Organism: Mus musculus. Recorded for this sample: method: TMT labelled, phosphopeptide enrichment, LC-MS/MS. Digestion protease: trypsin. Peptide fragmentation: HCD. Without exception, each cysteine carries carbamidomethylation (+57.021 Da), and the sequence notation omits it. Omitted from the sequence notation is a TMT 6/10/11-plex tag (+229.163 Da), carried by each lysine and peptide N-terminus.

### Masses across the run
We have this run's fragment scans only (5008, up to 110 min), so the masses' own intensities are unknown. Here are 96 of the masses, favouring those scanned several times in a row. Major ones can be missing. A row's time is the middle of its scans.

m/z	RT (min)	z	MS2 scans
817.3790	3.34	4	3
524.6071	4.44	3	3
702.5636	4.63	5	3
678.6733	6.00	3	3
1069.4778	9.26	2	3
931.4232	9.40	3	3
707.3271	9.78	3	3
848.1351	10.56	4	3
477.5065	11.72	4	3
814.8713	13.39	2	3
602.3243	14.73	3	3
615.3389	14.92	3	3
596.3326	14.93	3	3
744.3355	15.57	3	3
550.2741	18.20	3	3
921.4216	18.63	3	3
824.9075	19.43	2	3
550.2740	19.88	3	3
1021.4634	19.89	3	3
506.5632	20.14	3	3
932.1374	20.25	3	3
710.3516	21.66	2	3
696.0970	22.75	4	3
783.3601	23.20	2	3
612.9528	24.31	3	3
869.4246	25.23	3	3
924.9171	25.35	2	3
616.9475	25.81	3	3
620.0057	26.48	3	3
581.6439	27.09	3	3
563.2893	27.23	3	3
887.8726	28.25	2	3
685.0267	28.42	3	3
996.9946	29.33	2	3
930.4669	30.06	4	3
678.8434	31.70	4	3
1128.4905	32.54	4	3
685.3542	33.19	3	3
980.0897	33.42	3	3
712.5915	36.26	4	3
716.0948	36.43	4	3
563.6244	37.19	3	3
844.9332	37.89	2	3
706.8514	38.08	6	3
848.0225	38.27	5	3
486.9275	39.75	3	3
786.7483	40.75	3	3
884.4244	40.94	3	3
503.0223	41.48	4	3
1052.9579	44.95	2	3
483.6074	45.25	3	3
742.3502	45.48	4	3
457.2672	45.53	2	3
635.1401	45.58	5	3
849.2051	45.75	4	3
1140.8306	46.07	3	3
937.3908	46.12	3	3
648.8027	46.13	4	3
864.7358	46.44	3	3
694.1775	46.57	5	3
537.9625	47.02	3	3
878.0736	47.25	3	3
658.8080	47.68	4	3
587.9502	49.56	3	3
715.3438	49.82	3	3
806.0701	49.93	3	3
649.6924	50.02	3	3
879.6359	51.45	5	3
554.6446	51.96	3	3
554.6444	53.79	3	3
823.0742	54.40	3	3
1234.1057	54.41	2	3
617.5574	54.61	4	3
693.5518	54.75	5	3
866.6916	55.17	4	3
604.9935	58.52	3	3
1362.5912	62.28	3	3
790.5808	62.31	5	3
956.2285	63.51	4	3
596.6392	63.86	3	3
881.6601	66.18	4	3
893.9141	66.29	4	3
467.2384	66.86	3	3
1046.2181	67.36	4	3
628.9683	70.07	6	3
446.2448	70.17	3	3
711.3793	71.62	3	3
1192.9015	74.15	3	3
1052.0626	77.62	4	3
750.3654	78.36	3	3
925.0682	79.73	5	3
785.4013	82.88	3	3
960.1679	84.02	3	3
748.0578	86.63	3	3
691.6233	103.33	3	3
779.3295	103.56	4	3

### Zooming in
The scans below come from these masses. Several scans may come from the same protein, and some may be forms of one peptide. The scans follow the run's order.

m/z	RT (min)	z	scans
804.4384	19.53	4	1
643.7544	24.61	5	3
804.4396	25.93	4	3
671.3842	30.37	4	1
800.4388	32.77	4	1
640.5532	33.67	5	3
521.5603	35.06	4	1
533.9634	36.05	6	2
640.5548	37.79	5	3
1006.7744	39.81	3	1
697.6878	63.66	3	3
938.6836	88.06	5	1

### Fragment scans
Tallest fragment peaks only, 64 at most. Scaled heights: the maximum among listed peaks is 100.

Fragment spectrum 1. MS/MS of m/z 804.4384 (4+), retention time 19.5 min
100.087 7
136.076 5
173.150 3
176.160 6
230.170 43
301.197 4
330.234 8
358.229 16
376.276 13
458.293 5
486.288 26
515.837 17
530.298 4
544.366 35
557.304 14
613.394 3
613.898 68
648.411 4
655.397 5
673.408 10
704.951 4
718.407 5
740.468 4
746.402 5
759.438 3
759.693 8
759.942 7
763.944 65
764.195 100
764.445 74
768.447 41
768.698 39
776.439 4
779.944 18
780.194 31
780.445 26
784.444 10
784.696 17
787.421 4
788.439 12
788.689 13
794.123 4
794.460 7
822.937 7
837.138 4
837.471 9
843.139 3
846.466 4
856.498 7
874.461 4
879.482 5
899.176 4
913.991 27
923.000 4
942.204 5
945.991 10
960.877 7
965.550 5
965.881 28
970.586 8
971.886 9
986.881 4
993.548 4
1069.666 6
Marked peaks:
376.28: y1 +K
544.37: y3 +PA
673.41: y4 +E
515.84: y5^2 +K
613.90: y7^2 +PV
358.23: b1 +Q
486.29: b2 +Q
746.40: b4 +PY
874.46: b5 +Q
655.40: y4-H2O
648.41: y8-H3PO4^2
704.95: y9-H3PO4^2
740.47: y10-H3PO4^2
780.45: y10-H2O^2
970.59: y14-H3PO4^2
945.99: b14-H3PO4^2
330.23: a1
458.29: a2
718.41: a4
846.47: a5
779.94: prec-H3PO4^4
788.44: prec-CH4SO^4
136.08: immonium Y
230.17: tag ion
780.19: prec-H3PO4^4+i
788.69: prec-CH4SO^4+i
Putative peptide: QQPYQM(+15.99)RPSLYALS(+79.97)PVKEPAK
Conf.: very strong
Other possibilities: none in contention
Source protein: Synaptopodin (Synpo, Q8CC35)

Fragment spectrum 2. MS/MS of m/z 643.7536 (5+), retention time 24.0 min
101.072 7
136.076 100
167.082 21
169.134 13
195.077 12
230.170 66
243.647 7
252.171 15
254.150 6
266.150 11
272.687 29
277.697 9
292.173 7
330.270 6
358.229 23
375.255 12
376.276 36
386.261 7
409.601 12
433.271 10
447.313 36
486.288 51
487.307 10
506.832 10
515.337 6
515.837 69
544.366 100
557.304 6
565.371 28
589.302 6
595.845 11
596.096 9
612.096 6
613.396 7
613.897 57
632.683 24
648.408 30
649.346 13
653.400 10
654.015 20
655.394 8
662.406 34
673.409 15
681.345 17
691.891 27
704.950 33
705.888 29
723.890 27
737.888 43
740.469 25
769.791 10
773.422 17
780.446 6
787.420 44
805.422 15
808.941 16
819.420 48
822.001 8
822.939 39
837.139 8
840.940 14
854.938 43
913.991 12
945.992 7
The same neutral mass as scan 1, in a different charge state, but 4 min later. Recurring here: that scan's b1, b2, y1, y3, y4, y5^2 and y7^2.
Marked peaks:
376.28: y1 +K
447.31: y2 +A
544.37: y3 +P
272.69: y3^2
673.41: y4 +E
515.84: y5^2 +K
565.37: y6^2 +V
613.90: y7^2 +P
409.60: y7^3
358.23: b1 +Q
486.29: b2 +Q
589.30: b7^2
681.35: b9^2 +PS
737.89: b10^2 +L
819.42: b11^2 +Y
854.94: b12^2 +A
655.39: y4-H2O
506.83: y5-H2O^2
648.41: y8-H3PO4^2
704.95: y9-H3PO4^2
740.47: y10-H3PO4^2
780.45: y10-H2O^2
822.00: y11-H3PO4^2
945.99: b14-H3PO4^2
487.31: int KE
101.07: immonium Q
136.08: immonium Y
230.17: tag ion
Putative peptide: QQPYQM(+15.99)RPSLYALS(+79.97)PVKEPAK
Conf.: very strong
Other possibilities: none in contention
Source protein: Synaptopodin (Synpo, Q8CC35)

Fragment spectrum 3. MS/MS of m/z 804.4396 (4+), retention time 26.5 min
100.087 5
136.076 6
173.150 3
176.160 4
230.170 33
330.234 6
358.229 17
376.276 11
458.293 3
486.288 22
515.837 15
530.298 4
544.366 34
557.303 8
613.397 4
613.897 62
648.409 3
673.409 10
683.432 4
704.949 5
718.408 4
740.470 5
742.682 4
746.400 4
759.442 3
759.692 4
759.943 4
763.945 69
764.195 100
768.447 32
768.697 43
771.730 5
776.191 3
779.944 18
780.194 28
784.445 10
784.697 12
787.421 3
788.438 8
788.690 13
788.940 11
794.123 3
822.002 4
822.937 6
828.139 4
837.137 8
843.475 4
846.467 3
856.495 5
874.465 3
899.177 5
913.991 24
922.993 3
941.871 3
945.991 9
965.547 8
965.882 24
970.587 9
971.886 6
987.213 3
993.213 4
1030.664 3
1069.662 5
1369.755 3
Same neutral mass as scan 2, at another charge, but 3 min later. The peaks in common include that scan's b1, b2, y1, y3, y4, y5^2 and y7^2.
Marked peaks:
376.28: y1 +K
544.37: y3 +PA
673.41: y4 +E
1030.66: y5 +K
515.84: y5^2
613.90: y7^2 +PV
358.23: b1 +Q
486.29: b2 +Q
746.40: b4 +PY
874.47: b5 +Q
648.41: y8-H3PO4^2
704.95: y9-H3PO4^2
740.47: y10-H3PO4^2
822.00: y11-H3PO4^2
970.59: y14-H3PO4^2
945.99: b14-H3PO4^2
330.23: a1
458.29: a2
718.41: a4
846.47: a5
779.94: prec-H3PO4^4
788.44: prec-CH4SO^4
683.43: int PVKE
136.08: immonium Y
230.17: tag ion
780.19: prec-H3PO4^4+i
788.69: prec-CH4SO^4+i
788.94: prec-CH4SO^4+2i
Putative peptide: QQPYQM(+15.99)RPSLYALS(+79.97)PVKEPAK
Conf.: very strong
Other possibilities: none in contention
Source protein: Synaptopodin (Synpo, Q8CC35)

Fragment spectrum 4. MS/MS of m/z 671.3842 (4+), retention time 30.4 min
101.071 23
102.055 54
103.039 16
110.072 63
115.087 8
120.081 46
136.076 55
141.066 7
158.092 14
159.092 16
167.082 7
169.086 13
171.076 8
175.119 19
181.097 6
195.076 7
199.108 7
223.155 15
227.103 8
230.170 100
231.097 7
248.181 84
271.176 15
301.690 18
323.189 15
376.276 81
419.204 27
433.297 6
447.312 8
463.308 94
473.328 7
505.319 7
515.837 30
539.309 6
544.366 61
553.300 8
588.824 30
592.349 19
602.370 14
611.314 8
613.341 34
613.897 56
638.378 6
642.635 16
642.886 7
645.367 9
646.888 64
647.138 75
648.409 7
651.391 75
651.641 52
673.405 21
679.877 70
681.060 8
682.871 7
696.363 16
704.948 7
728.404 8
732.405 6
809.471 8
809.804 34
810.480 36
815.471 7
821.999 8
Against scan 1, this peptide measures about 532.22 Da lighter. Shared peaks include that scan's y1, y3, y4, y5^2 and y7^2.
Marked peaks:
376.28: y1 +K
447.31: y2 +A
544.37: y3 +P
673.41: y4 +E
515.84: y5^2 +K
613.90: y7^2 +PV
645.37: b3 +QMR
323.19: b3^2
553.30: b7^2
588.82: b8^2 +A
648.41: y8-H3PO4^2
704.95: y9-H3PO4^2
822.00: y11-H3PO4^2
679.88: b10-H3PO4^2
728.40: b11-H3PO4^2
646.89: prec-H3PO4^4
101.07: immonium Q
102.06: immonium E
136.08: immonium Y
230.17: tag ion
647.14: prec-H3PO4^4+i
Putative peptide: QMRPSLYALS(+79.97)PVKEPAK
Conf.: very strong
Other possibilities: none in contention
Source protein: Synaptopodin (Synpo, Q8CC35)

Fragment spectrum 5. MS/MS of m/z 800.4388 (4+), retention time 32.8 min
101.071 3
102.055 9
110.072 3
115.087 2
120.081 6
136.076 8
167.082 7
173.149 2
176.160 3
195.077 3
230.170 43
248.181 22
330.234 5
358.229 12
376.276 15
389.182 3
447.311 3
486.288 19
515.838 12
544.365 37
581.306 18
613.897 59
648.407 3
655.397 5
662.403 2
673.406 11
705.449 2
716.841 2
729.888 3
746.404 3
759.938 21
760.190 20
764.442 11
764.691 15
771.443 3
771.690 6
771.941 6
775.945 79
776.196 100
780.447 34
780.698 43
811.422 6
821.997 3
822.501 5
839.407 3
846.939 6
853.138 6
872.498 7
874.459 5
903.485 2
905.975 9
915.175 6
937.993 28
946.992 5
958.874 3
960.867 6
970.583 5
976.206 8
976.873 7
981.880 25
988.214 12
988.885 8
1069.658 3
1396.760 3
Against scan 1, this peptide measures about 16.00 Da lighter. Shared peaks include that scan's b2, b4, b5, y1, y3, y4, y5^2 and y7^2.
Marked peaks:
376.28: y1 +K
447.31: y2 +A
544.37: y3 +P
673.41: y4 +E
515.84: y5^2 +K
613.90: y7^2 +PV
358.23: b1 +Q
486.29: b2 +Q
746.40: b4 +PY
874.46: b5 +Q
581.31: b7^2 +MR
729.89: b10^2 +PSL
811.42: b11^2 +Y
846.94: b12^2 +A
903.49: b13^2 +L
655.40: y4-H2O
648.41: y8-H3PO4^2
780.45: y10-H2O^2
822.00: y11-H3PO4^2
970.58: y14-H3PO4^2
937.99: b14-H3PO4^2
330.23: a1
775.95: prec-H3PO4^4
389.18: int QPY
101.07: immonium Q
102.06: immonium E
136.08: immonium Y
230.17: tag ion
776.20: prec-H3PO4^4+i
822.50: y11-H3PO4^2+i
Putative peptide: QQPYQMRPSLYALS(+79.97)PVKEPAK
Conf.: very strong
Other possibilities: none in contention
Source protein: Synaptopodin (Synpo, Q8CC35)

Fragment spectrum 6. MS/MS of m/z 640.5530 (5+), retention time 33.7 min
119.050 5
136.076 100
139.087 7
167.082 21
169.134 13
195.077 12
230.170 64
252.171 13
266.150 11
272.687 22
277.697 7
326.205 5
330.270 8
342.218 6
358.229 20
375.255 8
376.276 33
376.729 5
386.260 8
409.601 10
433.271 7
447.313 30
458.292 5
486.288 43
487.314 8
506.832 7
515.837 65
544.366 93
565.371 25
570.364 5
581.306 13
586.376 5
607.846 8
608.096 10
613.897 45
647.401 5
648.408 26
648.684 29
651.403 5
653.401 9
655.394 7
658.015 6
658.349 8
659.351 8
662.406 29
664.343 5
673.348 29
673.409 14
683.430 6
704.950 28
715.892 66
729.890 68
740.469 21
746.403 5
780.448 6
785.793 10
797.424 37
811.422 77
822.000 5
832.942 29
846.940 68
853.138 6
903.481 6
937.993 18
The same neutral mass as scan 5, at another charge. The peaks in common include scan 5's b12^2, b13^2, y1, y2, y3, y4, y5^2 and y7^2.
Marked peaks:
376.28: y1 +K
447.31: y2 +A
544.37: y3 +P
272.69: y3^2
673.41: y4 +E
515.84: y5^2 +K
565.37: y6^2 +V
613.90: y7^2 +P
409.60: y7^3
358.23: b1 +Q
486.29: b2 +Q
746.40: b4 +PY
581.31: b7^2 +QMR
673.35: b9^2 +PS
729.89: b10^2 +L
811.42: b11^2 +Y
846.94: b12^2 +A
903.48: b13^2 +L
655.39: y4-H2O
506.83: y5-H2O^2
648.41: y8-H3PO4^2
704.95: y9-H3PO4^2
740.47: y10-H3PO4^2
780.45: y10-H2O^2
822.00: y11-H3PO4^2
664.34: b9-H2O^2
937.99: b14-H3PO4^2
458.29: a2
586.38: int VKE
683.43: int PVKE
136.08: immonium Y
230.17: tag ion
Putative peptide: QQPYQMRPSLYALS(+79.97)PVKEPAK
Conf.: very strong
Other possibilities: none in contention
Source protein: Synaptopodin (Synpo, Q8CC35)

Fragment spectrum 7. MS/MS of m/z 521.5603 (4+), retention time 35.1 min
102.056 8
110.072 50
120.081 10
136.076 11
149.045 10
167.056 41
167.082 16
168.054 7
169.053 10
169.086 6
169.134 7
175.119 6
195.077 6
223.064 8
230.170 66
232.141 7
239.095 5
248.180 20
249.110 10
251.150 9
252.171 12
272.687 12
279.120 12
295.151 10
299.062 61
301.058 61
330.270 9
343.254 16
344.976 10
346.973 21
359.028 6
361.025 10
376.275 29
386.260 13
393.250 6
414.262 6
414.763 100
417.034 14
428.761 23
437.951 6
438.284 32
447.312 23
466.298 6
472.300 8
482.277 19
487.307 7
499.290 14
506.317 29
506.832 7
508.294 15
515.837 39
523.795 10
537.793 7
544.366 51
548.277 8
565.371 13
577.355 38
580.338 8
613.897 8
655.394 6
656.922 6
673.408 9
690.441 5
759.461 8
Compared with scan 4, this peptide measures about 599.30 Da lighter. Shared peaks include scan 4's y1, y2, y3, y4, y5^2 and y7^2.
Marked peaks:
376.28: y1 +K
447.31: y2 +A
544.37: y3 +P
272.69: y3^2
673.41: y4 +E
515.84: y5^2 +K
565.37: y6^2 +V
613.90: y7^2 +P
343.25: b1 +L
506.32: b2 +Y
577.36: b3 +A
690.44: b4 +L
655.39: y4-H2O
506.83: y5-H2O^2
759.46: b5-H3PO4
656.92: b8-H3PO4^2
102.06: immonium E
136.08: immonium Y
230.17: tag ion
Putative peptide: LYALS(+79.97)PVKEPAK
Conf.: very strong
Other possibilities: none in contention
Source protein: Synaptopodin (Synpo, Q8CC35)

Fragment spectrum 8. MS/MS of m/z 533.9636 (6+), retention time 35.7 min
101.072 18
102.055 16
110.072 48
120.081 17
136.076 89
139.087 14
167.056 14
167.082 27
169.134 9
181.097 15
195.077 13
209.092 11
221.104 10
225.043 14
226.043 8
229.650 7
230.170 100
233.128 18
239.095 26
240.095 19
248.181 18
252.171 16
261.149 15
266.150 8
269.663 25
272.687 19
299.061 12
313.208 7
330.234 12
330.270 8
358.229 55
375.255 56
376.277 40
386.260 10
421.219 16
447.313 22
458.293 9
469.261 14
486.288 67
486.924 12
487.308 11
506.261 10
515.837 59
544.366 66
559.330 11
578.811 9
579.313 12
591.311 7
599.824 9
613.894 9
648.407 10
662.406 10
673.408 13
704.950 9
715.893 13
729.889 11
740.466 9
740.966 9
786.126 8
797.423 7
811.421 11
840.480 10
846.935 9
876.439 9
The same neutral mass as scan 6, at another charge, but 2 min later. Shared peaks include that scan's b12^2, y1, y2, y3, y3^2, y4, y5^2 and y7^2.
Marked peaks:
376.28: y1 +K
447.31: y2 +A
544.37: y3 +P
272.69: y3^2
673.41: y4 +E
515.84: y5^2 +K
613.89: y7^2 +PV
358.23: b1 +Q
486.29: b2 +Q
729.89: b10^2
811.42: b11^2 +Y
846.94: b12^2 +A
648.41: y8-H3PO4^2
704.95: y9-H3PO4^2
740.47: y10-H3PO4^2
469.26: b2-NH3
330.23: a1
458.29: a2
487.31: int KE
101.07: immonium Q
102.06: immonium E
136.08: immonium Y
230.17: tag ion
740.97: y10-H3PO4^2+i
Putative peptide: QQPYQMRPSLYALS(+79.97)PVKEPAK
Conf.: very strong
Other possibilities: none in contention
Source protein: Synaptopodin (Synpo, Q8CC35)

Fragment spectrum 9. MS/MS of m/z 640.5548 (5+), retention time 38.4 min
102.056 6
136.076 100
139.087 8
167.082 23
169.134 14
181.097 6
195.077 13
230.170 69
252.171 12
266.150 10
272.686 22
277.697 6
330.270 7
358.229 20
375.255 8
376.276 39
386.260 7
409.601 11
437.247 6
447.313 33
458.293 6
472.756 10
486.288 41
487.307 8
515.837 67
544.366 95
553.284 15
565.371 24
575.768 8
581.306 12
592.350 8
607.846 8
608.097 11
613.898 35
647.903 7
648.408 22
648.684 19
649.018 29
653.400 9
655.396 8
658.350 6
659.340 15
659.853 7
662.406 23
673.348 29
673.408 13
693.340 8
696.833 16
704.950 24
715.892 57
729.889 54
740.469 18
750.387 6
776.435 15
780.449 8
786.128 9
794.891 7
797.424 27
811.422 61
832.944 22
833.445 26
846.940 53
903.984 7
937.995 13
Same neutral mass as scan 8, at another charge, but 3 min later. Recurring here: scan 8's b12^2, y1, y2, y3, y3^2, y4, y5^2 and y7^2.
Marked peaks:
376.28: y1 +K
447.31: y2 +A
544.37: y3 +P
272.69: y3^2
673.41: y4 +E
515.84: y5^2 +K
565.37: y6^2 +V
613.90: y7^2 +P
409.60: y7^3
358.23: b1 +Q
486.29: b2 +Q
581.31: b7^2
673.35: b9^2 +PS
729.89: b10^2 +L
811.42: b11^2 +Y
846.94: b12^2 +A
655.40: y4-H2O
648.41: y8-H3PO4^2
704.95: y9-H3PO4^2
740.47: y10-H3PO4^2
780.45: y10-H2O^2
938.00: b14-H3PO4^2
458.29: a2
487.31: int KE
102.06: immonium E
136.08: immonium Y
230.17: tag ion
Putative peptide: QQPYQMRPSLYALS(+79.97)PVKEPAK
Conf.: very strong
Other possibilities: none in contention
Source protein: Synaptopodin (Synpo, Q8CC35)

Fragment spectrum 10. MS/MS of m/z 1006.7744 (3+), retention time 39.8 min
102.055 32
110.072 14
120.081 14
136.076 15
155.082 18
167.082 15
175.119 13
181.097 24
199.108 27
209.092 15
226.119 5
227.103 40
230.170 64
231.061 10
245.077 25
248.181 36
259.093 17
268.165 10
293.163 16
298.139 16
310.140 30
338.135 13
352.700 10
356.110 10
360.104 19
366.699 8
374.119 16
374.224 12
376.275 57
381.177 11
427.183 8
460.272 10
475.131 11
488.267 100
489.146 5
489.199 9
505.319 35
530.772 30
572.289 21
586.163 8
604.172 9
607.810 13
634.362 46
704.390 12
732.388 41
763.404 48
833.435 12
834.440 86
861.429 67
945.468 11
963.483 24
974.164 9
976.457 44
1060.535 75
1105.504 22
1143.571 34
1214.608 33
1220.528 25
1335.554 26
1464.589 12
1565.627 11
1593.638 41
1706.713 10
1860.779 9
Marked peaks:
376.28: y1 +K
505.32: y2 +E
634.36: y3 +E
763.40: y4 +E
834.44: y5 +A
963.48: y6 +E
1060.54: y7 +P
530.77: y7^2
374.22: b2 +GS
488.27: b3 +N
732.39: b5 +PF
861.43: b6 +E
976.46: b7 +D
1105.50: b8 +E
1220.53: b9 +D
1335.55: b10 +D
1464.59: b11 +E
1593.64: b12 +E
1706.71: b13 +L
945.47: y6-H2O
1143.57: y8-H3PO4
572.29: y8-H3PO4^2
1214.61: y9-H3PO4
607.81: y9-H3PO4^2
460.27: a3
704.39: a5
833.44: a6
199.11: int PE-CO
209.09: int PE-H2O
227.10: int PE
231.06: int DD
245.08: int ED
259.09: int EE
298.14: int PEA
356.11: int EDE-H2O
360.10: int DED
374.12: int EDE
427.18: int PEAE
475.13: int DEDD
489.15: int EDED
489.20: int PFED
102.06: immonium E
120.08: immonium F
230.17: tag ion
Putative peptide: GSNPFEDEDDEELAT(+79.97)PEAEEEK
Conf.: very strong
Other possibilities: none in contention
Source protein: Exocyst complex component 8 (Exoc8, Q6PGF7)

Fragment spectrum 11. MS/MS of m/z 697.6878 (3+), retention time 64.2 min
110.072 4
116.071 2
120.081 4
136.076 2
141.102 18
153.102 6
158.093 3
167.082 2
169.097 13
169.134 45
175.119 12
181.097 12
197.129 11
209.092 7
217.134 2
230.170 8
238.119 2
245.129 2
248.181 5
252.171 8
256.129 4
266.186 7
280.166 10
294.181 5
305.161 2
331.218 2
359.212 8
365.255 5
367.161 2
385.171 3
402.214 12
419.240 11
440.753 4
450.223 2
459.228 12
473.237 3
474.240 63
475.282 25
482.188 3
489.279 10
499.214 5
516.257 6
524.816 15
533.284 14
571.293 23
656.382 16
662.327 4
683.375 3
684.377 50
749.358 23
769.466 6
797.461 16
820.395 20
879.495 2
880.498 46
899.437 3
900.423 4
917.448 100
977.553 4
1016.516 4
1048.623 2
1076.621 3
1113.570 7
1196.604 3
Marked peaks:
175.12: y1 +R
419.24: y3 +PF
533.28: y4 +N
662.33: y5 +E
749.36: y6 +S
820.40: y7 +A
917.45: y8 +P
459.23: y8^2
1016.52: y9 +V
1113.57: y10 +P
359.21: b1 +E
474.24: b2 +D
571.29: b3 +P
684.38: b4 +L
797.46: b5 +L
158.09: y1-NH3
305.16: y2-NH3
402.21: y3-NH3
516.26: y4-NH3
899.44: y8-H2O
900.42: y8-NH3
450.22: y8-H2O^2
1196.60: y11-H3PO4
880.50: b6-H3PO4
977.55: b7-H3PO4
1076.62: b8-H3PO4
331.22: a1
656.38: a4
769.47: a5
141.10: int PA-CO
169.10: int PA
169.13: int PV-CO
197.13: int PV
217.13: int PF-CO
238.12: int PAS-H2O
245.13: int PF
256.13: int PAS
294.18: int PVP
385.17: int PASE
499.21: int PASEN
120.08: immonium F
230.17: tag ion
Putative peptide: EDPLLT(+79.97)PVPASENPFR
Conf.: very strong
Other possibilities: none in contention
Source protein: Guanine nucleotide-binding protein G(I)/G(S)/G(O) subunit gamma-2 (Gng2, P63213)

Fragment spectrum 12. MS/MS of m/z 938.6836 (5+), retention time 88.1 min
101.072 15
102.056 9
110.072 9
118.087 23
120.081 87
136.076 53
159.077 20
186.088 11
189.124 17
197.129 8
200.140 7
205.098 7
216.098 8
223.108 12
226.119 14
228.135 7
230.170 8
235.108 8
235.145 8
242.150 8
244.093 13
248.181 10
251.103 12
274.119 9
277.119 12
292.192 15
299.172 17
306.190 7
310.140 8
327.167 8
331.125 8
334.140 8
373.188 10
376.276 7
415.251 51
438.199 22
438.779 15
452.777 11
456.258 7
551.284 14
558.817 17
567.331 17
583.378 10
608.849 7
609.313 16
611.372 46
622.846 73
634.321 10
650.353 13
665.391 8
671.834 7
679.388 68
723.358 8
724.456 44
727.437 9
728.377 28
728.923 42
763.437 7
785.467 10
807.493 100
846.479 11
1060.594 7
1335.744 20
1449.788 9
Marked peaks:
118.09: y1 +V
189.12: y2 +A
727.44: y7
1335.74: y12
1449.79: y13 +N
415.25: b2 +GQ
611.37: b4 +PV
724.46: b5 +L
846.48: y8-H2O
807.49: b6-H3PO4
583.38: a4
159.08: int SA
186.09: int AN
197.13: int PV
200.14: int NI-CO
205.10: int GF
216.10: int QS
223.11: int SY-CO
226.12: int QP
228.14: int NI
235.11: int FS
242.15: int QL
244.09: int DQ
251.10: int SY
277.12: int FE
299.17: int IAN
310.14: int PPD
331.13: int DQS
334.14: int FEG
373.19: int PQF
438.20: int PPDQ
551.28: int PPDQL
609.31: int PQFVH
650.35: int PPDQLV
101.07: immonium Q
102.06: immonium E
110.07: immonium H
120.08: immonium F
136.08: immonium Y
230.17: tag ion
Putative peptide: GQPVLT(+79.97)PPDQLVIANIDQSDFEGFSYVNPQFVHPILQSAV
Conf.: weak
Other possibilities: none in contention
Source protein: Protein kinase C alpha type (Prkca, P20444), if the peptide is right

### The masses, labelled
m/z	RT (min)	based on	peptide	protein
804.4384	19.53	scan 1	QQPYQM(+15.99)RPSLYALS(+79.97)PVKEPAK	Synpo
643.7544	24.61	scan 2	QQPYQM(+15.99)RPSLYALS(+79.97)PVKEPAK	Synpo
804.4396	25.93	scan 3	QQPYQM(+15.99)RPSLYALS(+79.97)PVKEPAK	Synpo
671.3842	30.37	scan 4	QMRPSLYALS(+79.97)PVKEPAK	Synpo
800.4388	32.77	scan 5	QQPYQMRPSLYALS(+79.97)PVKEPAK	Synpo
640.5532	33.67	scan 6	QQPYQMRPSLYALS(+79.97)PVKEPAK	Synpo
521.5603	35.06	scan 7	LYALS(+79.97)PVKEPAK	Synpo
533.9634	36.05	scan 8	QQPYQMRPSLYALS(+79.97)PVKEPAK	Synpo
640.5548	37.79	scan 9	QQPYQMRPSLYALS(+79.97)PVKEPAK	Synpo
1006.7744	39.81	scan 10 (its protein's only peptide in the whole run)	GSNPFEDEDDEELAT(+79.97)PEAEEEK	Exoc8 (rests on one peptide)
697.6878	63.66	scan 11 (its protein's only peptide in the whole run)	EDPLLT(+79.97)PVPASENPFR	Gng2 (rests on one peptide)
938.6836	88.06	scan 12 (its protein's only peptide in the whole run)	GQPVLT(+79.97)PPDQLVIANIDQSDFEGFSYVNPQFVHPILQSAV (uncertain)	Prkca, if the peptide is right (rests on one peptide)

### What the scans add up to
- Scans 1, 2, 3, 4, 5, 6, 7, 8 and 9: 3 peptides of Synaptopodin (Synpo, Q8CC35). These scans cover residues 792-812 of its 929 residues.